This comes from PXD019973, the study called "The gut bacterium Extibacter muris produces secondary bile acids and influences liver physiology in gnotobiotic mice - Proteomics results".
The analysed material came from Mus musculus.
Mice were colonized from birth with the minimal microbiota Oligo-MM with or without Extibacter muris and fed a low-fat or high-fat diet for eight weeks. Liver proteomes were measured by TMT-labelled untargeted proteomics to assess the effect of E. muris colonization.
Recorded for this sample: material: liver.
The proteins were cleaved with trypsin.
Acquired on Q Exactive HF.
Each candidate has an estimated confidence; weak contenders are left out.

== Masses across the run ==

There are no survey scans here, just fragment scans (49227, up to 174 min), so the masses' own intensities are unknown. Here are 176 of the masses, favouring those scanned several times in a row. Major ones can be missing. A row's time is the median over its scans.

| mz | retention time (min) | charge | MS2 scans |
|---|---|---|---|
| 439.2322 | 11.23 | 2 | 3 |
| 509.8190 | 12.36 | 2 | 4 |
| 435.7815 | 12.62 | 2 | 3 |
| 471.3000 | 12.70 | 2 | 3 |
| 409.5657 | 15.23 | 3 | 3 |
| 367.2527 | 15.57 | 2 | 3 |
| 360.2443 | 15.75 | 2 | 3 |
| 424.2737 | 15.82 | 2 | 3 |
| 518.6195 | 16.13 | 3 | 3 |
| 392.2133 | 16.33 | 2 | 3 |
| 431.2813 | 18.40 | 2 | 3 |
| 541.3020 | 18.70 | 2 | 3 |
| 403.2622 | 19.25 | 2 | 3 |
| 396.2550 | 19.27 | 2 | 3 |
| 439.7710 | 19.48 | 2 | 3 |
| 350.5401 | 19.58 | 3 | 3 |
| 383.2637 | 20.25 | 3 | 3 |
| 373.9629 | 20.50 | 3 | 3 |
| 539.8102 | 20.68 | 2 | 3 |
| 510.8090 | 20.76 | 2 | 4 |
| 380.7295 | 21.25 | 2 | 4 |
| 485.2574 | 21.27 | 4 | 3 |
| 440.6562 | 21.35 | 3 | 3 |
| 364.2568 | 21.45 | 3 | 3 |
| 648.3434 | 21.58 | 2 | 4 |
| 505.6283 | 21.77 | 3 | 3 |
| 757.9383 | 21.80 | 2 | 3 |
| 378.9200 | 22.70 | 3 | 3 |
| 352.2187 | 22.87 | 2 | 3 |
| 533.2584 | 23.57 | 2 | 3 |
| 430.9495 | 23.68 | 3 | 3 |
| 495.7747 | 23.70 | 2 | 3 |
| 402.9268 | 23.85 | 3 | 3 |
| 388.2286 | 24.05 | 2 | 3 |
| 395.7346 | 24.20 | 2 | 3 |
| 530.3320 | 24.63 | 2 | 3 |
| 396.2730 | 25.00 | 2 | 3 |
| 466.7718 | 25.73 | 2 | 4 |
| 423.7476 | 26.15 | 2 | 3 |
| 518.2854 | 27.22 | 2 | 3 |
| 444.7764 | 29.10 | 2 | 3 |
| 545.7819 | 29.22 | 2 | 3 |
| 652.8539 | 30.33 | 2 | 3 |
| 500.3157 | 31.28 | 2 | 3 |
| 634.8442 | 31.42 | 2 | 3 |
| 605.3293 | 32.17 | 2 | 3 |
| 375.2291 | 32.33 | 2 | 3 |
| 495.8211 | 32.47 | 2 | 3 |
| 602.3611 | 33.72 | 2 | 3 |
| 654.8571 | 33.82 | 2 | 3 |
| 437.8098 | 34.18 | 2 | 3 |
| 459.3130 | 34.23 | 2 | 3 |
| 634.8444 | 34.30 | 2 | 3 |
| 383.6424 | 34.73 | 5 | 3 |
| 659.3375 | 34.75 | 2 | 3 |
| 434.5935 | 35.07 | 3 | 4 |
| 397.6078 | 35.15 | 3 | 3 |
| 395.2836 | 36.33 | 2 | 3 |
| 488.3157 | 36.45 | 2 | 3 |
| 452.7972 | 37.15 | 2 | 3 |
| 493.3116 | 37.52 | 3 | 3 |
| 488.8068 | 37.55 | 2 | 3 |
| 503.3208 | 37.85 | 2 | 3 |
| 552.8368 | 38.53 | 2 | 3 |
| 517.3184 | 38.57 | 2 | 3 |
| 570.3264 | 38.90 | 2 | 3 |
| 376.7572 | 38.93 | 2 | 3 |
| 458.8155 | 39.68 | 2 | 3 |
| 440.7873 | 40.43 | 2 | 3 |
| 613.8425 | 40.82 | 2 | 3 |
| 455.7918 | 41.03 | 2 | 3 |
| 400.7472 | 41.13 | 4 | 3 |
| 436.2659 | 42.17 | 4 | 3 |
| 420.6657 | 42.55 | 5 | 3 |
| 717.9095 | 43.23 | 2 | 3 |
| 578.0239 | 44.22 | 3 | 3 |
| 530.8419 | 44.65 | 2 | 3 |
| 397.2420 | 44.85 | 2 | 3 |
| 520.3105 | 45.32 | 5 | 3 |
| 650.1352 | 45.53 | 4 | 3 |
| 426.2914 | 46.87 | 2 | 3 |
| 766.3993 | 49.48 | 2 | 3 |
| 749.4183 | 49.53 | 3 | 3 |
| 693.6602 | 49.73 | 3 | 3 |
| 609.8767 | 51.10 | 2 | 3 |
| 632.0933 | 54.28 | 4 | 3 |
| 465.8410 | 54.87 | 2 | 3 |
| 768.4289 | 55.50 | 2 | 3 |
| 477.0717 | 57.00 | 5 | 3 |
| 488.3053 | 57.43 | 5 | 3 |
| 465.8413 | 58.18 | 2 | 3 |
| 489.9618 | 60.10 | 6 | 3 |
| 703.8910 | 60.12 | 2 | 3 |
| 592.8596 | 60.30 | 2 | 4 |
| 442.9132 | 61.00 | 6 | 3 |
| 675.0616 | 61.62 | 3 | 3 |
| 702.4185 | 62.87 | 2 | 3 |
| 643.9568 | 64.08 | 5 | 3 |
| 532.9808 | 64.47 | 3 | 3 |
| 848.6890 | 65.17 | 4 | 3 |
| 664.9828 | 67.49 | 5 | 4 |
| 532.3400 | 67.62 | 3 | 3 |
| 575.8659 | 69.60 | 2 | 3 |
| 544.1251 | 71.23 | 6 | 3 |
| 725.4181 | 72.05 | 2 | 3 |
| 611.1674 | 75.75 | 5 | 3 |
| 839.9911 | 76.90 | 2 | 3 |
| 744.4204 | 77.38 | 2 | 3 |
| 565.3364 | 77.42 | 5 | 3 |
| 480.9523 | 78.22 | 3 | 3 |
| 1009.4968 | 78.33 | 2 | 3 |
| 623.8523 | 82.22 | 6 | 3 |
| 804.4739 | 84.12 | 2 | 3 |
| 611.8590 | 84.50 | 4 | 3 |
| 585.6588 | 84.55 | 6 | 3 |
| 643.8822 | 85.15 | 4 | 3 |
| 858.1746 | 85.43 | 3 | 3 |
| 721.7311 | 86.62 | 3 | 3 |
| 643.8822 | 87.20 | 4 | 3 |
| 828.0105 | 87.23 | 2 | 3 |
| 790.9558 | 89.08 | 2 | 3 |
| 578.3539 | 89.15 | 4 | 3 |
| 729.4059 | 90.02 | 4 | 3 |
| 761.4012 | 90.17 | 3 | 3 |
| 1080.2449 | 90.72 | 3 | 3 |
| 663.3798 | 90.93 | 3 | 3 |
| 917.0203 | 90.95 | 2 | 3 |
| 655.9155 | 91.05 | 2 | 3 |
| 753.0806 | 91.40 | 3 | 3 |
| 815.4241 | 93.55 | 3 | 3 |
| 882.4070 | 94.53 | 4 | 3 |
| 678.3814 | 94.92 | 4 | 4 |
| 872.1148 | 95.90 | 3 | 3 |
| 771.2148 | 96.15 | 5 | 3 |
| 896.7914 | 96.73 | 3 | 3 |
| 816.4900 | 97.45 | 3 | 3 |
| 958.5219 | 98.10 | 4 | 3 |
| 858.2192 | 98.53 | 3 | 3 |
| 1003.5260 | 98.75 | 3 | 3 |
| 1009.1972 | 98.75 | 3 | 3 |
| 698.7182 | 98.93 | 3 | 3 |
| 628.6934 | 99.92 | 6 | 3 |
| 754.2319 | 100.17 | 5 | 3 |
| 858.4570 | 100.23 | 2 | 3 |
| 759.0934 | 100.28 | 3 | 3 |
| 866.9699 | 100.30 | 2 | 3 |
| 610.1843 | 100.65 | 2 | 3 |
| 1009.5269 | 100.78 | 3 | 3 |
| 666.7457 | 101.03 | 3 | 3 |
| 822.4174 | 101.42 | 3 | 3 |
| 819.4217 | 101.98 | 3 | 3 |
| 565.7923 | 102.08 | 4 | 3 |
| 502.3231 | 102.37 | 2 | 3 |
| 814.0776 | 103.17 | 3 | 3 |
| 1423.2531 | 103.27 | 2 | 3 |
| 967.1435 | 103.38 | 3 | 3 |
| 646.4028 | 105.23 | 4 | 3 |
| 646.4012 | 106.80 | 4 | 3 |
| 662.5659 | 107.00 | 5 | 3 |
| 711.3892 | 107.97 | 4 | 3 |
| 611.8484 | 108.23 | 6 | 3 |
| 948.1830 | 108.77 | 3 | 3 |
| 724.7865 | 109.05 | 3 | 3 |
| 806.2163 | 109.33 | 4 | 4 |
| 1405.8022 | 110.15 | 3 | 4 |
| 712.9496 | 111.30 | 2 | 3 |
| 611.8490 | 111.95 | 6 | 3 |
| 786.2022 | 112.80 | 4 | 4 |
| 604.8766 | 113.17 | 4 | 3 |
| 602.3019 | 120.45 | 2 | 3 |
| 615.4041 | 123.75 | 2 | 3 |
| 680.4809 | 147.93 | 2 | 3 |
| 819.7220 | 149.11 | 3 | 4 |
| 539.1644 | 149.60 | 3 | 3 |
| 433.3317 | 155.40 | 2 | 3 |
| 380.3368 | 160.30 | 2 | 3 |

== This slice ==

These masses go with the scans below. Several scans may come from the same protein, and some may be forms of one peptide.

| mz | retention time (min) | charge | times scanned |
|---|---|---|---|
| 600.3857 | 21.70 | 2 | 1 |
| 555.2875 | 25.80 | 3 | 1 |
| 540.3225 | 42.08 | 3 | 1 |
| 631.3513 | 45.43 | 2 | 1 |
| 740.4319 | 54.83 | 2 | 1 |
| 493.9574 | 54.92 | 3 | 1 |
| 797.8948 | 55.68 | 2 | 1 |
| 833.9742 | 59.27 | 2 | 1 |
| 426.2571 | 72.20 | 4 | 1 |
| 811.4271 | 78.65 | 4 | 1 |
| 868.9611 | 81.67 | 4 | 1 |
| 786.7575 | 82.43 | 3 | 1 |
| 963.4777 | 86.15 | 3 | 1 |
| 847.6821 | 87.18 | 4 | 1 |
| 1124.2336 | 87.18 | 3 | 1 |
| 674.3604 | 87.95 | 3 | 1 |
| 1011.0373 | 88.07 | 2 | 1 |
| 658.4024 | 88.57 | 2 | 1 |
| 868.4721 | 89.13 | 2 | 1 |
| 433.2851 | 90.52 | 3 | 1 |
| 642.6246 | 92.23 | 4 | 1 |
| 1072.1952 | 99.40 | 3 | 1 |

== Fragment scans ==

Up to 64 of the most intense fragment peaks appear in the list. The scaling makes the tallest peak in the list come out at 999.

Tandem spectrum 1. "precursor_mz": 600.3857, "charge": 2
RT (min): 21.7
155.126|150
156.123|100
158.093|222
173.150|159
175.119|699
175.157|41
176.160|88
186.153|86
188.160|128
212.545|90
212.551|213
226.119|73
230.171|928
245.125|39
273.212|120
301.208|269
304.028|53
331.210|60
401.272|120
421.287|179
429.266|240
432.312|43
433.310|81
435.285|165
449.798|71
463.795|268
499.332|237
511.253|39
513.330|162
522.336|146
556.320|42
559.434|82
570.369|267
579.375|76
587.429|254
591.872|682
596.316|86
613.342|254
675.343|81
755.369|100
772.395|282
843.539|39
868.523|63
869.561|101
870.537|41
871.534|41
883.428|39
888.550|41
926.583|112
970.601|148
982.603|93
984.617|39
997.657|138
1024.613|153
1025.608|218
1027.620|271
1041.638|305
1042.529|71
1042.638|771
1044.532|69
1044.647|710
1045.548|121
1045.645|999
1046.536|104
Peaks accounted for:
* 158.093 = y1-NH3
* 175.119 = y1
* 230.171 = whole tag
* 331.210 = y3
* 435.285 = b4^2+
* 463.795 = b5^2+
* 513.330 = b6^2+
* 556.320 = y5
* 559.434 = a1
* 587.429 = b1
* 591.872 = prec-NH3^2+
* 596.316 = y6-NH3
* 613.342 = y6
* 869.561 = b4
* 926.583 = b5
Proposed sequence: (tmt)-K(tmt)GPQGVR [probable]
Source protein: Keratin, type I cytoskeletal 18 (Krt18, P05784) (or a close relative)

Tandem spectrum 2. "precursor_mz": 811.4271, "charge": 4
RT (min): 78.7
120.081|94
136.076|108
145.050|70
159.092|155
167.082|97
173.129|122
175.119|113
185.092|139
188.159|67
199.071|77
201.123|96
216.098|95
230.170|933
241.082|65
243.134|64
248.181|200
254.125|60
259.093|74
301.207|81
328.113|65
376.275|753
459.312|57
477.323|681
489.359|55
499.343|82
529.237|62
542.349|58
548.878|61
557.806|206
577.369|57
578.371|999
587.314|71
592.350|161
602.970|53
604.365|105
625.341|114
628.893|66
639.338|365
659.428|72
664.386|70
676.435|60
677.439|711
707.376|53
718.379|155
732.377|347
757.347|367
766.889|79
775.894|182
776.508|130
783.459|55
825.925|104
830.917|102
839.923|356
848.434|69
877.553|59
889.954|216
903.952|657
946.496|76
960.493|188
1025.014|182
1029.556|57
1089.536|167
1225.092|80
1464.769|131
Peaks accounted for:
* 136.076 = Imm-Y
* 159.092 = Imm-W
* 173.129 = internal-TV-CO
* 201.123 = internal-TV
* 216.098 = internal-SQ
* 230.170 = whole tag
* 241.082 = internal-EE-H2O
* 243.134 = internal-EL
* 254.125 = b2-NH3
* 259.093 = internal-EE
* 376.275 = y1
* 459.312 = y2-H2O
* 477.323 = y2
* 529.237 = b4
* 557.806 = b7^2+
* 578.371 = y3
* 602.970 = b12^3+
* 639.338 = b8^2+
* 659.428 = y4-H2O
* 677.439 = y4
* 732.377 = b9^2+
* 757.347 = b6
* 766.889 = b10-H2O^2+
* 775.894 = b10^2+
* 776.508 = y5
* 830.917 = b11-H2O^2+
* 839.923 = b11^2+
* 877.553 = y6
* 903.952 = b12^2+
* 960.493 = b13^2+
* 1025.014 = b14^2+
* 1089.536 = b15^2+
* 1225.092 = b18-H2O^2+
Proposed sequence: NREELDK(tmt)YWSQQIEESTTVVTTK(tmt) [confident]
Source protein: Keratin, type I cytoskeletal 18 (Krt18, P05784) (or a close relative)

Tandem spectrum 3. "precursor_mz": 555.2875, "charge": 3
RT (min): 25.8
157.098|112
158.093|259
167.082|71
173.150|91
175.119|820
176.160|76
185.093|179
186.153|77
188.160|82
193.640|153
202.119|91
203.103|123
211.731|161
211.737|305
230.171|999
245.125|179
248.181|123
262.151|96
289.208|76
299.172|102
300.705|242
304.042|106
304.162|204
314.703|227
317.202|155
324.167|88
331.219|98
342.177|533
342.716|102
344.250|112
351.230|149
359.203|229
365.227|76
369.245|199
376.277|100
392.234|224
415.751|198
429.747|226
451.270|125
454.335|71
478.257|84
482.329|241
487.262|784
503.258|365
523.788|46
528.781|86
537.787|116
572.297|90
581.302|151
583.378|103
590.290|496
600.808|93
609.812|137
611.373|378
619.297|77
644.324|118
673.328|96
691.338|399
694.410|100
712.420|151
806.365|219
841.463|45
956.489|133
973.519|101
Peaks accounted for:
* 157.098 = internal-SP-CO
* 158.093 = y1-NH3
* 167.082 = internal-SP-H2O
* 175.119 = y1
* 185.093 = internal-SP
* 193.640 = b1^2+
* 230.171 = whole tag
* 245.125 = y2-NH3
* 262.151 = y2
* 314.703 = b3^2+
* 342.177 = y3-NH3
* 359.203 = y3
* 365.227 = b4^2+
* 429.747 = b5^2+
* 478.257 = b6-H2O^2+
* 482.329 = b2-NH3
* 487.262 = b6^2+
* 503.258 = y5
* 528.781 = b7-H2O^2+
* 537.787 = b7^2+
* 572.297 = b8-H2O^2+
* 581.302 = b8^2+
* 590.290 = y6
* 600.808 = b9-H2O^2+
* 609.812 = b9^2+
* 611.373 = b3-NH3
* 644.324 = b10-H2O^2+
* 673.328 = y7-H2O
* 691.338 = y7
* 712.420 = b4-NH3
* 806.365 = y8
* 841.463 = b5-NH3
* 956.489 = b6-NH3
* 973.519 = b6
Proposed sequence: (tmt)-RLETEDTSGSPSR [confident]
Source protein: Lamin-B2 (Lmnb2, P21619)

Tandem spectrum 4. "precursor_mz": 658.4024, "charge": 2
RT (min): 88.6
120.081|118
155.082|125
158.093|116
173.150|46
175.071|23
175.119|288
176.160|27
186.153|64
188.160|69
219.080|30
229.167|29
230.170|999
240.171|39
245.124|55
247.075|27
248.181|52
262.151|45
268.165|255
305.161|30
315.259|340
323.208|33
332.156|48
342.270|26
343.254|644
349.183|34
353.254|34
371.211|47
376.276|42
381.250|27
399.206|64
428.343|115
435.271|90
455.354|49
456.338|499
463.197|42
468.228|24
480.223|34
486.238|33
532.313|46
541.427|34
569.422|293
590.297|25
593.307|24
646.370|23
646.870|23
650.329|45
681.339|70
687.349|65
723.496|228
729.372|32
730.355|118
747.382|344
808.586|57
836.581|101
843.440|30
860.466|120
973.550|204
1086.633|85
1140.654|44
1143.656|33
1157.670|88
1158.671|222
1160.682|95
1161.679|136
Peaks accounted for:
* 155.082 = internal-PG
* 158.093 = y1-NH3
* 175.071 = internal-SS
* 175.119 = y1
* 219.080 = internal-MS
* 230.170 = whole tag
* 245.124 = y2-NH3
* 262.151 = y2
* 268.165 = internal-LPG
* 315.259 = a1
* 332.156 = y3-NH3
* 343.254 = b1
* 349.183 = y3
* 381.250 = internal-ILPG
* 399.206 = internal-PGLM
* 428.343 = a2
* 456.338 = b2
* 463.197 = y4-NH3
* 480.223 = y4
* 486.238 = internal-PGLMS
* 541.427 = a3
* 569.422 = b3
* 593.307 = y5
* 650.329 = y6
* 723.496 = b5
* 729.372 = y7-H2O
* 730.355 = y7-NH3
* 747.382 = y7
* 808.586 = a6
* 836.581 = b6
* 843.440 = y8-NH3
* 860.466 = y8
* 973.550 = y9
Proposed sequence: (tmt)-LILPGLMSSR [confident]
Source protein: a variant or close relative of Selenium-binding protein 2 (Selenbp2, Q63836)

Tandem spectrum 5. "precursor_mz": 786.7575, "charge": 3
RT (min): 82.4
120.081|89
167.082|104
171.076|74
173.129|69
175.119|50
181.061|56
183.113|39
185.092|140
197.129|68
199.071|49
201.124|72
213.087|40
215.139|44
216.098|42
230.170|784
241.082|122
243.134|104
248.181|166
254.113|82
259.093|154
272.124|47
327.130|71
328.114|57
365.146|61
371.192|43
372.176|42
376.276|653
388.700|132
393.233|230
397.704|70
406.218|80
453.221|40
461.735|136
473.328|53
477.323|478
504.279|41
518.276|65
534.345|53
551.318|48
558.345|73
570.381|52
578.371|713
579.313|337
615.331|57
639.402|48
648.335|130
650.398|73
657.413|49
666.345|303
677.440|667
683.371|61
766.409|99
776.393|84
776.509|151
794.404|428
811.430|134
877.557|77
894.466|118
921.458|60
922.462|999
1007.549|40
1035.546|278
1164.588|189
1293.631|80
Against scan 2, this peptide measures about 884.43 Da lighter. The peaks in common include scan 2's y1, y2, y3, y4, y5 and y6.
Peaks accounted for:
* 173.129 = internal-TV-CO
* 183.113 = internal-TV-H2O
* 201.124 = internal-TV
* 215.139 = internal-IE-CO
* 216.098 = internal-SQ
* 230.170 = whole tag
* 241.082 = internal-EE-H2O
* 243.134 = internal-IE
* 259.093 = internal-EE
* 371.192 = internal-QIE
* 372.176 = internal-IEE
* 376.276 = y1
* 393.233 = b1
* 477.323 = y2
* 551.318 = a2
* 578.371 = y3
* 579.313 = b2
* 648.335 = b3-H2O
* 666.345 = b3
* 677.440 = y4
* 766.409 = a4
* 776.393 = b4-H2O
* 776.509 = y5
* 794.404 = b4
* 877.557 = y6
* 894.466 = a5
* 922.462 = b5
* 1007.549 = a6
* 1035.546 = b6
* 1164.588 = b7
* 1293.631 = b8
Proposed sequence: (tmt)-YWSQQIEESTTVVTTK(tmt) [confident]
Source protein: Keratin, type I cytoskeletal 18 (Krt18, P05784) (or a close relative)

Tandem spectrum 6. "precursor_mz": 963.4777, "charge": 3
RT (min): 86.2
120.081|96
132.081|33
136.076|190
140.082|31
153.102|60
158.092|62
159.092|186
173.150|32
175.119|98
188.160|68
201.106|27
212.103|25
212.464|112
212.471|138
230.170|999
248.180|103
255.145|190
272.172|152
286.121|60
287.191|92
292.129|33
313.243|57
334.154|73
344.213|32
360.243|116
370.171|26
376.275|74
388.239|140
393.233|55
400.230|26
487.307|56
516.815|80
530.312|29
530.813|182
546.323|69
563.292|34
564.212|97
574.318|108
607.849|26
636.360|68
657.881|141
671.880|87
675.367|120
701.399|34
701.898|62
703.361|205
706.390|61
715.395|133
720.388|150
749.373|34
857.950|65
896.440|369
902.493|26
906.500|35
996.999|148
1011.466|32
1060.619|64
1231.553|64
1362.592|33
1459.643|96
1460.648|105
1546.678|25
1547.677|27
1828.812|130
Peaks accounted for:
* 120.081 = Imm-F
* 136.076 = Imm-Y
* 158.092 = y1-NH3
* 159.092 = Imm-W
* 175.119 = y1
* 212.103 = internal-PGG
* 230.170 = whole tag
* 255.145 = y2-NH3
* 272.172 = y2
* 286.121 = internal-PMG
* 287.191 = b1
* 292.129 = internal-YQ
* 334.154 = internal-FW
* 360.243 = a2
* 370.171 = internal-PGGAS
* 388.239 = b2
* 400.230 = y3
* 487.307 = internal-EK(tmt)
* 530.813 = b5^2+
* 546.323 = a3
* 563.292 = y4
* 564.212 = internal-PMGYD
* 574.318 = b3
* 607.849 = b7^2+
* 636.360 = b8^2+
* 671.880 = b9^2+
* 675.367 = a4
* 703.361 = b4
* 706.390 = b10-H2O^2+
* 715.395 = b10^2+
* 749.373 = y5
* 857.950 = b13^2+
* 896.440 = y6
* 996.999 = b15^2+
* 1011.466 = y7
* 1060.619 = b5
* 1231.553 = y9
* 1362.592 = y10
* 1459.643 = y11
* 1460.648 = y11 M+1
* 1546.678 = y12
* 1547.677 = y12 M+1
* 1828.812 = y16
Proposed sequence: (tmt)-GTWEK(tmt)PGGASPMGYDFWYQPR [confident]
Source protein: Selenium-binding protein 2 (Selenbp2, Q63836)

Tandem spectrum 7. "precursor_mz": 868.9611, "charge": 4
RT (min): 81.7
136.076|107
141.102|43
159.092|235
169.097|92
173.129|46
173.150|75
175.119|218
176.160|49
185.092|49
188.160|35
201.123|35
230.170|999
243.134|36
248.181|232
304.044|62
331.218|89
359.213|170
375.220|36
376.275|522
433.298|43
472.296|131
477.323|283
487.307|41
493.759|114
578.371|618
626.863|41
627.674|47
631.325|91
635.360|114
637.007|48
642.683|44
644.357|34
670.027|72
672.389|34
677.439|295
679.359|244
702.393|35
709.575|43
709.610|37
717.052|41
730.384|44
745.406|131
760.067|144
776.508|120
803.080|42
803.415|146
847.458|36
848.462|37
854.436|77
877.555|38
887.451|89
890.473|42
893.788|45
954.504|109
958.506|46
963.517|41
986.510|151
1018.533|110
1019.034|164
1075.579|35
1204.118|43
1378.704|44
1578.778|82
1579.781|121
Against scan 2, this peptide measures about 230.14 Da heavier. Shared peaks include that scan's y1, y2, y3, y4, y5 and y6. Moved by the same mass, divided by the ion's charge: scan 2's b12^2+ to 1019.034.
Peaks accounted for:
* 136.076 = Imm-Y
* 159.092 = Imm-W
* 173.129 = internal-TV-CO
* 201.123 = internal-TV
* 230.170 = whole tag
* 243.134 = internal-EL
* 376.275 = y1
* 477.323 = y2
* 493.759 = b6^2+
* 578.371 = y3
* 672.389 = b7^2+
* 677.439 = y4
* 745.406 = b8-NH3^2+
* 776.508 = y5
* 803.415 = b15^3+
* 847.458 = y13^2+
* 877.555 = y6
* 890.473 = b10^2+
* 954.504 = b11^2+
* 986.510 = b6
* 1019.034 = b12^2+
Proposed sequence: (tmt)-NREELDK(tmt)YWSQQ(deam)IEESTTVVTTK(tmt) [possible]; else (tmt)-NREELDK(tmt)YWSQQIEESTTVVTTK(tmt) picked at isotope +1 [unlikely]
Source protein: Keratin, type I cytoskeletal 18 (Krt18, P05784) (or a close relative), if the peptide is right

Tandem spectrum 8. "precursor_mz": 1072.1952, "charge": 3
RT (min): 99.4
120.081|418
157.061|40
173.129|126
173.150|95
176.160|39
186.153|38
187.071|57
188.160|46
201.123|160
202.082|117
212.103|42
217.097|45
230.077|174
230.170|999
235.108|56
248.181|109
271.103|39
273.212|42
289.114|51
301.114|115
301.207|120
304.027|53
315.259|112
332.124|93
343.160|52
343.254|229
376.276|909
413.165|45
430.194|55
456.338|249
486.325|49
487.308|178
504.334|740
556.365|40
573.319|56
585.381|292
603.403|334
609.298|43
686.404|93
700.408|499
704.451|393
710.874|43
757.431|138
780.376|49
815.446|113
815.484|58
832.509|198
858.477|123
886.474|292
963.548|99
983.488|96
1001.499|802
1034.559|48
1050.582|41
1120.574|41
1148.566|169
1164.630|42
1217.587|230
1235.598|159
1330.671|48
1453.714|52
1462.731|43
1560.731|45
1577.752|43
Peaks accounted for:
* 120.081 = Imm-F
* 173.129 = internal-SL-CO
* 187.071 = internal-GE
* 201.123 = internal-SL
* 202.082 = internal-SN
* 217.097 = internal-FS-H2O
* 230.077 = internal-ND
* 230.170 = whole tag
* 235.108 = internal-FS
* 271.103 = internal-SSN-H2O
* 289.114 = internal-SSN
* 301.114 = internal-NDA
* 315.259 = a1
* 343.160 = internal-LND
* 343.254 = b1
* 376.276 = y1
* 430.194 = internal-SLND
* 456.338 = b2
* 486.325 = y2-H2O
* 487.308 = y2-NH3
* 504.334 = y2
* 585.381 = b3
* 603.403 = y3
* 700.408 = b4
* 704.451 = y4
* 757.431 = b5
* 815.484 = y5-NH3
* 832.509 = y5
* 858.477 = a6
* 886.474 = b6
* 963.548 = y6
* 983.488 = b7-H2O
* 1001.499 = b7
* 1050.582 = y7
* 1120.574 = a8
* 1148.566 = b8
* 1164.630 = y8
* 1217.587 = b9-H2O
* 1235.598 = b9
* 1330.671 = b10-H2O
* 1453.714 = y11
* 1462.731 = b11
* 1560.731 = b12-NH3
* 1577.752 = b12
Proposed sequence: (tmt)-LLEDGEDFSLNDALDSSNSMQTVQK(tmt) [confident]
Source protein: Keratin, type I cytoskeletal 18 (Krt18, P05784) (or a close relative)

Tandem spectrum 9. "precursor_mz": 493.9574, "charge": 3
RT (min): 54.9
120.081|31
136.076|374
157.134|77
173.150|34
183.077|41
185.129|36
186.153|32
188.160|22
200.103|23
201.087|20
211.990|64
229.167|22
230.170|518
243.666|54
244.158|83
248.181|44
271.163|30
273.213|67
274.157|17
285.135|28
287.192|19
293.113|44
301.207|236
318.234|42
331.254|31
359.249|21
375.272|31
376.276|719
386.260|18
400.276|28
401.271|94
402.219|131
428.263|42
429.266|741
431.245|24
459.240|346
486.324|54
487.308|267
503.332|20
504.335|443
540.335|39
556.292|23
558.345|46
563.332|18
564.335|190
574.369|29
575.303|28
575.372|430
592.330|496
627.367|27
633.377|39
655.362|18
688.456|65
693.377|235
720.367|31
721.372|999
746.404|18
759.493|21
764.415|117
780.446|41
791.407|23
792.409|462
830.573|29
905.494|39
Peaks accounted for:
* 136.076 = Imm-Y
* 157.134 = internal-AL-CO
* 183.077 = internal-EA-H2O
* 185.129 = internal-AL
* 200.103 = internal-AQ
* 201.087 = internal-EA
* 230.170 = whole tag
* 244.158 = y2-NH3^2+
* 273.213 = a1
* 293.113 = internal-YE
* 301.207 = b1
* 359.249 = y1-NH3
* 376.276 = y1
* 401.271 = a2
* 429.266 = b2
* 486.324 = y2-H2O
* 487.308 = y2-NH3
* 504.335 = y2
* 558.345 = y3-NH3
* 564.335 = a3
* 575.303 = b3-NH3
* 575.372 = y3
* 592.330 = b3
* 688.456 = y4
* 693.377 = a4
* 721.372 = b4
* 759.493 = y5
* 764.415 = a5
* 792.409 = b5
* 905.494 = b6
Proposed sequence: (tmt)-AQYEALAQK(tmt) [confident]
Source protein: Keratin, type I cytoskeletal 18 (Krt18, P05784) (or a close relative)
Probably mixed in: (tmt)-GDGPVQGTIHFEQK(tmt)/4 at m/z 493.52, with b2 402.219, b3 459.240, b4 556.292, y3 633.377, b5 655.362, y4 780.446

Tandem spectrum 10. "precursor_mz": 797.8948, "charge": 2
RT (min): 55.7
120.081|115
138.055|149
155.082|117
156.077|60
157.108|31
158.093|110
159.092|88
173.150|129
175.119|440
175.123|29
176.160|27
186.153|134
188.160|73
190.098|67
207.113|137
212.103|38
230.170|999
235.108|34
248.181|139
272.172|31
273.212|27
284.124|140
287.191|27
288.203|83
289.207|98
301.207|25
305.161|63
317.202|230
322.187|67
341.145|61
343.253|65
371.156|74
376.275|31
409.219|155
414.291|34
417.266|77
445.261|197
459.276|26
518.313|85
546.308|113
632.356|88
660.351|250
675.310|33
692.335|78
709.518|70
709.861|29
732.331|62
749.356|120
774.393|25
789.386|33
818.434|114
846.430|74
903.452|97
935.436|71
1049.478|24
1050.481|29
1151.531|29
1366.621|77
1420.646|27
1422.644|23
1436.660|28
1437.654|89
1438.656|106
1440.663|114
Peaks accounted for:
* 120.081 = Imm-F
* 155.082 = internal-GP
* 157.108 = y1-H2O
* 158.093 = y1-NH3
* 159.092 = Imm-W
* 175.119 = y1
* 207.113 = internal-SF-CO
* 212.103 = internal-GPG
* 230.170 = whole tag
* 235.108 = internal-SF
* 284.124 = internal-PGE
* 289.207 = a1
* 305.161 = y2-NH3
* 317.202 = b1
* 322.187 = y2
* 341.145 = internal-GPGE
* 371.156 = internal-PGES
* 409.219 = y3
* 417.266 = a2
* 445.261 = b2
* 518.313 = a3
* 546.308 = b3
* 632.356 = a4
* 660.351 = b4
* 675.310 = y6-NH3
* 692.335 = y6
* 732.331 = y7-NH3
* 749.356 = y7
* 789.386 = prec-NH3^2+
* 818.434 = a5
* 846.430 = b5
* 903.452 = b6
* 935.436 = y8
* 1049.478 = y9
* 1050.481 = y9 M+1
Proposed sequence: (tmt)-SQTNWGPGESFR [confident]
Source protein: Lamin-B2 (Lmnb2, P21619)

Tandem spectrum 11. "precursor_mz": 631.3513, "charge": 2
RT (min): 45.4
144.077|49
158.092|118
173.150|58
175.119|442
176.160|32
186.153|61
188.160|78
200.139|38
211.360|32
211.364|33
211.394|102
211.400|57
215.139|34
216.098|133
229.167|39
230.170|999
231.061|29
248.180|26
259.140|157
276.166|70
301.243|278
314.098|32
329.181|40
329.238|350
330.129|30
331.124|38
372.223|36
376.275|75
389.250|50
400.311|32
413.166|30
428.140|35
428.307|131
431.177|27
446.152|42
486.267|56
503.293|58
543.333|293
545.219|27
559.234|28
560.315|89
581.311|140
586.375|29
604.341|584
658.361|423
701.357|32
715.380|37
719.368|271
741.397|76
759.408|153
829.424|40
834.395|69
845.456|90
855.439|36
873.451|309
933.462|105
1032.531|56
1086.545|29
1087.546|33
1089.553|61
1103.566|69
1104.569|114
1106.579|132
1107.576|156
Peaks accounted for:
* 158.092 = y1-NH3
* 175.119 = y1
* 215.139 = internal-IT
* 216.098 = internal-TN
* 230.170 = whole tag
* 231.061 = internal-DD
* 259.140 = y2-NH3
* 276.166 = y2
* 301.243 = a1
* 329.181 = internal-TNI
* 329.238 = b1
* 330.129 = internal-VDD
* 331.124 = internal-DTN
* 372.223 = y3-NH3
* 389.250 = y3
* 400.311 = a2
* 428.307 = b2
* 431.177 = internal-VDDT
* 446.152 = internal-DDTN
* 486.267 = y4-NH3
* 503.293 = y4
* 543.333 = b3
* 604.341 = y5
* 658.361 = b4
* 701.357 = y6-H2O
* 719.368 = y6
* 741.397 = b5-H2O
* 759.408 = b5
* 834.395 = y7
* 845.456 = a6
* 855.439 = b6-H2O
* 873.451 = b6
* 933.462 = y8
Proposed sequence: (tmt)-VVDDTNITR [confident]
Source protein: Keratin, type I cytoskeletal 18 (Krt18, P05784) (or a close relative)

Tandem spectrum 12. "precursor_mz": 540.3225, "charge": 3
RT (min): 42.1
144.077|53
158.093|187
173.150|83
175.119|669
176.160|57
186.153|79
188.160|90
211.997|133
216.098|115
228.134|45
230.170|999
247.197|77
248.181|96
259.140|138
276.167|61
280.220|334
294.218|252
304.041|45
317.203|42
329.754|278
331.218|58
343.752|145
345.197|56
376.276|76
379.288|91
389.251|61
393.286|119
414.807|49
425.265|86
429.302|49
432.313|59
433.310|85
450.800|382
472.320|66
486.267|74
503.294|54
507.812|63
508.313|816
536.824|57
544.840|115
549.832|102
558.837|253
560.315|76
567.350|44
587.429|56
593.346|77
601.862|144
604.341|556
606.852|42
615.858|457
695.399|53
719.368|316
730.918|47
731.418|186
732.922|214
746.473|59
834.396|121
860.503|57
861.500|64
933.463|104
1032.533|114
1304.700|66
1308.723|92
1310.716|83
Relative to scan 11, the neutral mass is about 357.26 Da heavier. The peaks in common include scan 11's y1, y2, y3, y4, y5, y6, y7 and y8.
Peaks accounted for:
* 158.093 = y1-NH3
* 175.119 = y1
* 216.098 = internal-TN
* 228.134 = internal-NI
* 230.170 = whole tag
* 259.140 = y2-NH3
* 276.167 = y2
* 294.218 = b1^2+
* 343.752 = b2^2+
* 389.251 = y3
* 393.286 = b3^2+
* 450.800 = b4^2+
* 486.267 = y4-NH3
* 503.294 = y4
* 508.313 = b5^2+
* 549.832 = b6-H2O^2+
* 558.837 = b6^2+
* 587.429 = b1
* 604.341 = y5
* 606.852 = b7-H2O^2+
* 615.858 = b7^2+
* 719.368 = y6
* 834.396 = y7
* 933.463 = y8
* 1032.533 = y9
Proposed sequence: (tmt)-K(tmt)VVDDTNITR [confident]
Source protein: Keratin, type I cytoskeletal 18 (Krt18, P05784) (or a close relative)

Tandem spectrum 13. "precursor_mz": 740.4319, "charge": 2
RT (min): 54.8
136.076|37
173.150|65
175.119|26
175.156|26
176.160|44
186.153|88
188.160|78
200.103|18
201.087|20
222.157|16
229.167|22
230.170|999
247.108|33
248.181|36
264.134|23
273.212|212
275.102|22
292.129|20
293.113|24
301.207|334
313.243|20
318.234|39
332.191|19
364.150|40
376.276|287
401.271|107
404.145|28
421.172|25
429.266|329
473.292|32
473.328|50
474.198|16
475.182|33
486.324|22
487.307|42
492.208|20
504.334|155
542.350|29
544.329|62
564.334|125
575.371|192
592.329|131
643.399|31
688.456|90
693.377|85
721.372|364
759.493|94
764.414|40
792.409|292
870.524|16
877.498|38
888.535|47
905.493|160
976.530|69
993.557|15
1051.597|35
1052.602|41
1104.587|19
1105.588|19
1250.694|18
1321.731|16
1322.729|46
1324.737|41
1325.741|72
The same neutral mass as scan 9, at another charge and at about the same time. Recurring here: scan 9's b4, b5, b6, y1, y2, y3, y4 and y5.
Peaks accounted for:
* 136.076 = Imm-Y
* 200.103 = internal-AQ
* 201.087 = internal-EA
* 230.170 = whole tag
* 264.134 = internal-QY-CO
* 273.212 = a1
* 275.102 = internal-YE-H2O
* 292.129 = internal-QY
* 293.113 = internal-YE
* 301.207 = b1
* 364.150 = internal-YEA
* 376.276 = y1
* 401.271 = a2
* 421.172 = internal-QYE
* 429.266 = b2
* 486.324 = y2-H2O
* 487.307 = y2-NH3
* 492.208 = internal-QYEA
* 504.334 = y2
* 564.334 = a3
* 575.371 = y3
* 592.329 = b3
* 688.456 = y4
* 693.377 = a4
* 721.372 = b4
* 759.493 = y5
* 764.414 = a5
* 792.409 = b5
* 870.524 = y6-H2O
* 877.498 = a6
* 888.535 = y6
* 905.493 = b6
* 976.530 = b7
* 1051.597 = y7
* 1052.602 = y7 M+1
* 1104.587 = b8
* 1105.588 = b8 M+1
Proposed sequence: (tmt)-AQYEALAQK(tmt) [confident]
Source protein: Keratin, type I cytoskeletal 18 (Krt18, P05784) (or a close relative)

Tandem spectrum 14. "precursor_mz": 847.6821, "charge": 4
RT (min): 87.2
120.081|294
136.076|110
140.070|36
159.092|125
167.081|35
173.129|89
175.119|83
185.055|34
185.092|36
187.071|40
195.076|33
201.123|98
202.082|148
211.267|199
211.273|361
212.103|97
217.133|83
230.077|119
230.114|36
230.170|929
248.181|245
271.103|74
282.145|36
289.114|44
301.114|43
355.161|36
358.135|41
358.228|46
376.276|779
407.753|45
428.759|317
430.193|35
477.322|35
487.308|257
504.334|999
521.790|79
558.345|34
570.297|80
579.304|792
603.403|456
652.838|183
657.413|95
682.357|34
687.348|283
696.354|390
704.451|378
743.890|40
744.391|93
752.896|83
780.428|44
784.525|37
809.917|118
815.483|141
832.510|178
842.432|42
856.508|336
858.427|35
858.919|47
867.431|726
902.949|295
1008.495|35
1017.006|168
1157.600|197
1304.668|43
Peaks accounted for:
* 120.081 = Imm-F
* 173.129 = internal-SL-CO
* 187.071 = internal-GE
* 201.123 = internal-SL
* 202.082 = internal-SN
* 212.103 = internal-QT-H2O
* 230.077 = internal-ND
* 230.114 = internal-QT
* 230.170 = whole tag
* 271.103 = internal-SSN-H2O
* 289.114 = internal-SSN
* 301.114 = internal-NDA
* 376.276 = y1
* 407.753 = y5-H2O^2+
* 428.759 = b5^2+
* 430.193 = internal-SLND
* 487.308 = y2-NH3
* 504.334 = y2
* 521.790 = b7^2+
* 570.297 = b8-H2O^2+
* 579.304 = b8^2+
* 603.403 = y3
* 652.838 = b9^2+
* 687.348 = b10-H2O^2+
* 696.354 = b10^2+
* 704.451 = y4
* 743.890 = b11-H2O^2+
* 744.391 = b11-H2O^2+ M+1
* 752.896 = b11^2+
* 809.917 = b12^2+
* 815.483 = y5-NH3
* 832.510 = y5
* 856.508 = b5
* 858.427 = b13-H2O^2+
* 858.919 = b13-NH3^2+
* 867.431 = b13^2+
* 902.949 = b14^2+
* 1008.495 = b16-NH3^2+
* 1017.006 = b16^2+
* 1157.600 = b8
* 1304.668 = b9
Proposed sequence: (tmt)-RLLEDGEDFSLNDALDSSNSM(ox)QTVQK(tmt) picked at isotope +1 [probable]
Source protein: Keratin, type I cytoskeletal 18 (Krt18, P05784) (or a close relative)

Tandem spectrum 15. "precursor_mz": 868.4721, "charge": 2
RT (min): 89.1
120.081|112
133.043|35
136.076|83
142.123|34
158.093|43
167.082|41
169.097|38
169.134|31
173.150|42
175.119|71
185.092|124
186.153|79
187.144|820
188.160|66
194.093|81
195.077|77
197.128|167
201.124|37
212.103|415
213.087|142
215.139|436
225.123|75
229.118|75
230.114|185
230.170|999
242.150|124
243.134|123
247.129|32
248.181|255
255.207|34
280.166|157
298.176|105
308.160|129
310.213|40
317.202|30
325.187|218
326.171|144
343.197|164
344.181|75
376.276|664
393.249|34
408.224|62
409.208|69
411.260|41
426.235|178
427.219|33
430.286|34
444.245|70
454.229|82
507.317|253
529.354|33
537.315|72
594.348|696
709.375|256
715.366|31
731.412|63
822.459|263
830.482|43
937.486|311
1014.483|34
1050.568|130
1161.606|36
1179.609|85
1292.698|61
Peaks accounted for:
* 187.144 = a2
* 197.128 = b2-H2O
* 201.124 = internal-ID-CO
* 212.103 = internal-QT-H2O
* 215.139 = b2
* 225.123 = internal-LE-H2O
* 229.118 = internal-ID
* 230.114 = internal-QT
* 230.170 = whole tag
* 242.150 = internal-LQ
* 243.134 = internal-LE
* 325.187 = b3-H2O
* 326.171 = b3-NH3
* 343.197 = b3
* 344.181 = internal-TLE
* 376.276 = y1
* 426.235 = b4-H2O
* 427.219 = b4-NH3
* 444.245 = b4
* 507.317 = y2
* 594.348 = y3
* 709.375 = y4
* 822.459 = y5
* 937.486 = y6
* 1050.568 = y7
* 1161.606 = y8-H2O
* 1179.609 = y8
* 1292.698 = y9
Proposed sequence: TLQTLEIDLDSMK(tmt) [confident]
Source protein: Keratin, type I cytoskeletal 18 (Krt18, P05784) (or a close relative)

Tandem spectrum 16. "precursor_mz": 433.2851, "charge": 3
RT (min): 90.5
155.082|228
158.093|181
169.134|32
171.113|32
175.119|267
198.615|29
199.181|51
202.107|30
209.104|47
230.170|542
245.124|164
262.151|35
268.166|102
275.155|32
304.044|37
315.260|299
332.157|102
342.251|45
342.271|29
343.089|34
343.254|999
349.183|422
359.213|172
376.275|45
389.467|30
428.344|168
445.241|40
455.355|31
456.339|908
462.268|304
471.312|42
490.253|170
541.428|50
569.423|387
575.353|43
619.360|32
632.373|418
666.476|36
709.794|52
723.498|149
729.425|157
Peaks accounted for:
* 155.082 = internal-PG
* 158.093 = y1-NH3
* 171.113 = internal-GL
* 175.119 = y1
* 230.170 = whole tag
* 245.124 = y2-NH3
* 262.151 = y2
* 268.166 = internal-LPG
* 315.260 = a1
* 332.157 = y3-NH3
* 343.254 = b1
* 349.183 = y3
* 428.344 = a2
* 445.241 = y4-NH3
* 456.339 = b2
* 462.268 = y4
* 541.428 = a3
* 569.423 = b3
* 575.353 = y5
* 632.373 = y6
* 666.476 = b4
* 723.498 = b5
* 729.425 = y7
Proposed sequence: (tmt)-LILPGLISSR [confident]
Source protein: Selenium-binding protein 2 (Selenbp2, Q63836) (or a close relative)

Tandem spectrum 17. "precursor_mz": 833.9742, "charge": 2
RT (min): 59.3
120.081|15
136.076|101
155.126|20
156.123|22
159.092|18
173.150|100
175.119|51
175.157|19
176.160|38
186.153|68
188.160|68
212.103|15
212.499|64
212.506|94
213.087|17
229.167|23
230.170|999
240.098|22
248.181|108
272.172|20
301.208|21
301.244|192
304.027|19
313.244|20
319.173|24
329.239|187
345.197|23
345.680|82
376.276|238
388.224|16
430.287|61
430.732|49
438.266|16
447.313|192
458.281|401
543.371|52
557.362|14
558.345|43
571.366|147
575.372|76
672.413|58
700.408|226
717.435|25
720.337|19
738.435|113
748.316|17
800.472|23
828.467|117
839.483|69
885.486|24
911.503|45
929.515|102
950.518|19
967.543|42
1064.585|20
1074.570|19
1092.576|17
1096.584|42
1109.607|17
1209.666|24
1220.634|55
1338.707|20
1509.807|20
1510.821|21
Peaks accounted for:
* 136.076 = Imm-Y
* 230.170 = whole tag
* 301.244 = a1
* 329.239 = b1
* 376.276 = y1
* 430.287 = a2
* 447.313 = y2
* 458.281 = b2
* 543.371 = a3
* 557.362 = y3-H2O
* 558.345 = y3-NH3
* 571.366 = b3
* 575.372 = y3
* 672.413 = a4
* 700.408 = b4
* 738.435 = y4
* 800.472 = a5
* 828.467 = b5
* 839.483 = y5
* 911.503 = b6-H2O
* 929.515 = b6
* 950.518 = y6-NH3
* 967.543 = y6
* 1064.585 = a7
* 1074.570 = b7-H2O
* 1092.576 = b7
* 1096.584 = y7
* 1209.666 = y8
* 1220.634 = b8
* 1338.707 = y9
Proposed sequence: (tmt)-VELEQTYQAK(tmt) [confident]
Source protein: Lamin-B2 (Lmnb2, P21619)

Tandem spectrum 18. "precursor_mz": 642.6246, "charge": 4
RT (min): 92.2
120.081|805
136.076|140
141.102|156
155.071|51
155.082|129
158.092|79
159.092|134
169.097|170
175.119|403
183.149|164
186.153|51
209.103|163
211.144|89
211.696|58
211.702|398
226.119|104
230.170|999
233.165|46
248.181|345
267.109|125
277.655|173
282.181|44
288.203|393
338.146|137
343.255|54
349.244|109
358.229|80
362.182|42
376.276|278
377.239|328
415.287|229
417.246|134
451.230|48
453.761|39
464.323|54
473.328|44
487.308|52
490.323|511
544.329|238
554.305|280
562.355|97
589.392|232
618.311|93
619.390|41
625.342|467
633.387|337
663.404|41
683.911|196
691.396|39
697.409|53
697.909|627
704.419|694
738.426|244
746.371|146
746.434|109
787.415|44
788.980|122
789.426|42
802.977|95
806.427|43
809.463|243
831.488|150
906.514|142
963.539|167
Peaks accounted for:
* 120.081 = Imm-F
* 141.102 = internal-PA-CO
* 155.082 = internal-GP
* 158.092 = y1-NH3
* 169.097 = internal-PA
* 175.119 = y1
* 183.149 = internal-PL-CO
* 209.103 = internal-AH
* 211.144 = internal-PL
* 226.119 = internal-GPA
* 230.170 = whole tag
* 267.109 = internal-HE
* 277.655 = y4^2+
* 282.181 = internal-PAL
* 288.203 = y2
* 338.146 = internal-AHE
* 349.244 = a1
* 377.239 = b1
* 415.287 = internal-GK(tmt)
* 417.246 = y3
* 451.230 = internal-LAHE
* 453.761 = y8^2+
* 487.308 = internal-K(tmt)E
* 490.323 = b2
* 544.329 = internal-GK(tmt)E
* 554.305 = y4
* 562.355 = internal-FGK(tmt)
* 589.392 = b3
* 625.342 = y5
* 633.387 = b7^2+
* 691.396 = internal-FGK(tmt)E
* 697.909 = b8^2+
* 704.419 = b4
* 738.426 = y6
* 746.434 = b9^2+
* 802.977 = b10^2+
* 809.463 = y7
* 831.488 = b11^2+
* 906.514 = y8
* 963.539 = y9
Proposed sequence: (tmt)-FLVDFGK(tmt)EPLGPALAHELR [confident]
Source protein: Selenium-binding protein 2 (Selenbp2, Q63836) (or a close relative)

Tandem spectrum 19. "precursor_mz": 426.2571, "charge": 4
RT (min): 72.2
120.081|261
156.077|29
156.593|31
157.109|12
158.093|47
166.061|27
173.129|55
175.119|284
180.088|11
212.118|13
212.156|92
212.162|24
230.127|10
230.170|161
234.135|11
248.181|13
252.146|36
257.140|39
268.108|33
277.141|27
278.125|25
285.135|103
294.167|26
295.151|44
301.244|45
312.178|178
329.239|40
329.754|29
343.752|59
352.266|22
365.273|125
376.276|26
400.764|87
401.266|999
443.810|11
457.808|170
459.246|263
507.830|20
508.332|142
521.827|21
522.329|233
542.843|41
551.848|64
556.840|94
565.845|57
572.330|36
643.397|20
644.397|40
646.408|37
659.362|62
Peaks accounted for:
* 120.081 = Imm-F
* 156.593 = y2^2+
* 157.109 = y1-H2O
* 158.093 = y1-NH3
* 175.119 = y1
* 230.127 = y3^2+
* 230.170 = whole tag
* 257.140 = internal-FH-CO
* 285.135 = internal-FH
* 294.167 = y2-H2O
* 295.151 = y2-NH3
* 301.244 = a1
* 312.178 = y2
* 329.239 = b1
* 343.752 = b2^2+
* 401.266 = b3^2+
* 457.808 = b4^2+
* 459.246 = y3
* 522.329 = b5^2+
* 556.840 = b6-H2O^2+
* 565.845 = b6^2+
* 572.330 = y4
* 659.362 = y5
Proposed sequence: (tmt)-VK(tmt)DLESLFHR [confident]
Source protein: Lamin-B2 (Lmnb2, P21619)

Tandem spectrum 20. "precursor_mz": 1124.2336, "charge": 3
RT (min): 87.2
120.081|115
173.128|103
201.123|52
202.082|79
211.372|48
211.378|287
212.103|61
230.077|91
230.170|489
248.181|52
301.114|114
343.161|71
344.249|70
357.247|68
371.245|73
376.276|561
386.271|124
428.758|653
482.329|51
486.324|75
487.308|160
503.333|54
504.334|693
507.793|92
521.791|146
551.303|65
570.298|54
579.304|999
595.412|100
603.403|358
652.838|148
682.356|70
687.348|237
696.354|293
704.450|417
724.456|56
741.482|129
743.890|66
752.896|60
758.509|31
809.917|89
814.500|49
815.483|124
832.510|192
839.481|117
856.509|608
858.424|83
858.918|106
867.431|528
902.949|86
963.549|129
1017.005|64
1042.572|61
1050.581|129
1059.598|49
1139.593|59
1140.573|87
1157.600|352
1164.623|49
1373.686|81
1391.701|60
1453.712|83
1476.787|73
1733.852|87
Against scan 8, the neutral mass is about 156.12 Da heavier. Shared peaks include that scan's y2, y3, y4, y5, y6, y7, y8 and y11. Moved by the same mass: scan 8's b3 to 741.482 (b4 here), b4 to 856.509 (b5 here), b6 to 1042.572 (b7 here), b7 to 1157.600 (b8 here), b9 to 1391.701 (b10 here).
Peaks accounted for:
* 120.081 = Imm-F
* 173.128 = internal-SL-CO
* 201.123 = internal-SL
* 202.082 = internal-SN
* 230.077 = internal-ND
* 230.170 = whole tag
* 301.114 = internal-NDA
* 343.161 = internal-LND
* 371.245 = b4^2+
* 376.276 = y1
* 386.271 = b1
* 428.758 = b5^2+
* 482.329 = b2-NH3
* 486.324 = y2-H2O
* 487.308 = y2-NH3
* 504.334 = y2
* 521.791 = b7^2+
* 570.298 = b8-H2O^2+
* 579.304 = b8^2+
* 595.412 = b3-NH3
* 603.403 = y3
* 652.838 = b9^2+
* 687.348 = b10-H2O^2+
* 696.354 = b10^2+
* 704.450 = y4
* 724.456 = b4-NH3
* 741.482 = b4
* 743.890 = b11-H2O^2+
* 752.896 = b11^2+
* 809.917 = b12^2+
* 814.500 = y5-H2O
* 815.483 = y5-NH3
* 832.510 = y5
* 839.481 = b5-NH3
* 856.509 = b5
* 858.424 = b13-H2O^2+
* 858.918 = b13-NH3^2+
* 867.431 = b13^2+
* 902.949 = b14^2+
* 963.549 = y6
* 1017.005 = b16^2+
* 1042.572 = b7
* 1050.581 = y7
* 1139.593 = b8-H2O
* 1140.573 = b8-NH3
* 1157.600 = b8
* 1164.623 = y8
* 1373.686 = b10-H2O
* 1391.701 = b10
* 1453.712 = y11
* 1733.852 = b13
Proposed sequence: (tmt)-RLLEDGEDFSLNDALDSSNSMQTVQK(tmt) [confident]
Source protein: Keratin, type I cytoskeletal 18 (Krt18, P05784) (or a close relative)

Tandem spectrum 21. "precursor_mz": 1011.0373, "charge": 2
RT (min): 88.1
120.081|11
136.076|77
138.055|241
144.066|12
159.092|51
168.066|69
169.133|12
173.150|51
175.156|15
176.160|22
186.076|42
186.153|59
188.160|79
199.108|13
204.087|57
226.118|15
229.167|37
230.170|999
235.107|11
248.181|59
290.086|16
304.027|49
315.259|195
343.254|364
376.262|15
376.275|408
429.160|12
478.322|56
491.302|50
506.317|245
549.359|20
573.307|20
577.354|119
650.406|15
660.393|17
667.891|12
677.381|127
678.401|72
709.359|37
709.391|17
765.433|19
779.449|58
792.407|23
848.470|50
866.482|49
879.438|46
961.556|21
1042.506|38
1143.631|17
Peaks accounted for:
* 136.076 = Imm-Y
* 159.092 = Imm-W
* 230.170 = whole tag
* 235.107 = internal-YA
* 315.259 = a1
* 343.254 = b1
* 376.275 = y1
* 478.322 = a2
* 491.302 = y2
* 506.317 = b2
* 549.359 = a3
* 577.354 = b3
* 650.406 = a4
* 660.393 = b4-H2O
* 677.381 = y3
* 678.401 = b4
* 779.449 = b5
* 792.407 = y4
* 848.470 = b6-H2O
* 866.482 = b6
* 879.438 = y5
* 961.556 = b7-H2O
* 1042.506 = y6
Proposed sequence: (tmt)-LYATTSLYSDWDK(tmt) [confident]
Source protein: Selenium-binding protein 2 (Selenbp2, Q63836)

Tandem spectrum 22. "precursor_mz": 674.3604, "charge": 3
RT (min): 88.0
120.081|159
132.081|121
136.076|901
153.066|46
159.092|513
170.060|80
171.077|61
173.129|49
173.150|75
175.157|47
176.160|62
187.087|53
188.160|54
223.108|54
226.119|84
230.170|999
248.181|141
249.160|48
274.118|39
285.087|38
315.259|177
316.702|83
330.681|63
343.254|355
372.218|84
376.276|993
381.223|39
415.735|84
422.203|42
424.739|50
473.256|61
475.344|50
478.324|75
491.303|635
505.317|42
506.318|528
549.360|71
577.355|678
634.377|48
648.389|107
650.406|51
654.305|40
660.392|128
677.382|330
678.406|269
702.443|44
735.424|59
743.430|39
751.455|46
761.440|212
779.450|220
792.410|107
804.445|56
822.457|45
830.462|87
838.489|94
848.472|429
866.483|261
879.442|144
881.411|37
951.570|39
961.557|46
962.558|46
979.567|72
The same neutral mass as scan 21, at another charge and at about the same time. Shared peaks include scan 21's b4, b5, b6, y1, y2, y3, y4 and y5.
Peaks accounted for:
* 136.076 = Imm-Y
* 159.092 = Imm-W
* 230.170 = whole tag
* 315.259 = a1
* 330.681 = y3-NH3^2+
* 343.254 = b1
* 376.276 = y1
* 478.324 = a2
* 491.303 = y2
* 506.318 = b2
* 549.360 = a3
* 577.355 = b3
* 650.406 = a4
* 660.392 = b4-H2O
* 677.382 = y3
* 678.406 = b4
* 751.455 = a5
* 761.440 = b5-H2O
* 779.450 = b5
* 792.410 = y4
* 838.489 = a6
* 848.472 = b6-H2O
* 866.483 = b6
* 879.442 = y5
* 951.570 = a7
* 961.557 = b7-H2O
* 962.558 = b7-H2O M+1
* 979.567 = b7
Proposed sequence: (tmt)-LYATTSLYSDWDK(tmt) [confident]
Source protein: Selenium-binding protein 2 (Selenbp2, Q63836)

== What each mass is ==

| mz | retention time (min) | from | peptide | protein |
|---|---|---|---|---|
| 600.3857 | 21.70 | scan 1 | (tmt)-K(tmt)GPQGVR | Krt18 (or a close relative) |
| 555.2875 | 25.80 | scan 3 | (tmt)-RLETEDTSGSPSR | Lmnb2 |
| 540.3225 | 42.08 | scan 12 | (tmt)-K(tmt)VVDDTNITR | Krt18 (or a close relative) |
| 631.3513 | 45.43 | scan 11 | (tmt)-VVDDTNITR | Krt18 (or a close relative) |
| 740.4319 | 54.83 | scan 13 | (tmt)-AQYEALAQK(tmt) | Krt18 (or a close relative) |
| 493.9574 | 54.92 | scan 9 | (tmt)-AQYEALAQK(tmt) | Krt18 (or a close relative) |
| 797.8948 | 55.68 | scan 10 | (tmt)-SQTNWGPGESFR | Lmnb2 |
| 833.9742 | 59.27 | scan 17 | (tmt)-VELEQTYQAK(tmt) | Lmnb2 |
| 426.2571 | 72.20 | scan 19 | (tmt)-VK(tmt)DLESLFHR | Lmnb2 |
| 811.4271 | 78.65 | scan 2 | NREELDK(tmt)YWSQQIEESTTVVTTK(tmt) | Krt18 (or a close relative) |
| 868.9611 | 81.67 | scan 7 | (tmt)-NREELDK(tmt)YWSQQ(deam)IEESTTVVTTK(tmt) (uncertain) | Krt18 (or a close relative), if the peptide is right |
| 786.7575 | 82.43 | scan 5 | (tmt)-YWSQQIEESTTVVTTK(tmt) | Krt18 (or a close relative) |
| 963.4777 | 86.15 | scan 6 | (tmt)-GTWEK(tmt)PGGASPMGYDFWYQPR | Selenbp2 |
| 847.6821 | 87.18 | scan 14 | (tmt)-RLLEDGEDFSLNDALDSSNSM(ox)QTVQK(tmt) picked at isotope +1 | Krt18 (or a close relative) |
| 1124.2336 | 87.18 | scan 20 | (tmt)-RLLEDGEDFSLNDALDSSNSMQTVQK(tmt) | Krt18 (or a close relative) |
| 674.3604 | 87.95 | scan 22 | (tmt)-LYATTSLYSDWDK(tmt) | Selenbp2 |
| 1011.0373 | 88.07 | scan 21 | (tmt)-LYATTSLYSDWDK(tmt) | Selenbp2 |
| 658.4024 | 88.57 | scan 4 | (tmt)-LILPGLMSSR | a variant or close relative of Selenbp2 |
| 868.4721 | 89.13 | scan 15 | TLQTLEIDLDSMK(tmt) | Krt18 (or a close relative) |
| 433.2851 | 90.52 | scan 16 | (tmt)-LILPGLISSR | Selenbp2 (or a close relative) |
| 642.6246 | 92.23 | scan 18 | (tmt)-FLVDFGK(tmt)EPLGPALAHELR | Selenbp2 (or a close relative) |
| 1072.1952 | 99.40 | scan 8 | (tmt)-LLEDGEDFSLNDALDSSNSMQTVQK(tmt) | Krt18 (or a close relative) |

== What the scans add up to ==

- Scans 1, 2, 5, 8, 9, 11, 12, 13, 14, 15 and 20: 9 peptides of Keratin, type I cytoskeletal 18 (Krt18, P05784). These scans cover residues 111-117, 180-189, 247-278, 295-307 and 375-400 of its 423 residues. Scan 7 may belong here too.
- Scans 3, 10, 17 and 19: 4 peptides of Lamin-B2 (Lmnb2, P21619). These scans cover residues 127-136, 254-263, 418-430 and 526-537 of its 596 residues.
- Scans 4, 6, 16, 18, 21 and 22: 5 peptides of Selenium-binding protein 2 (Selenbp2, Q63836) or of its close relatives.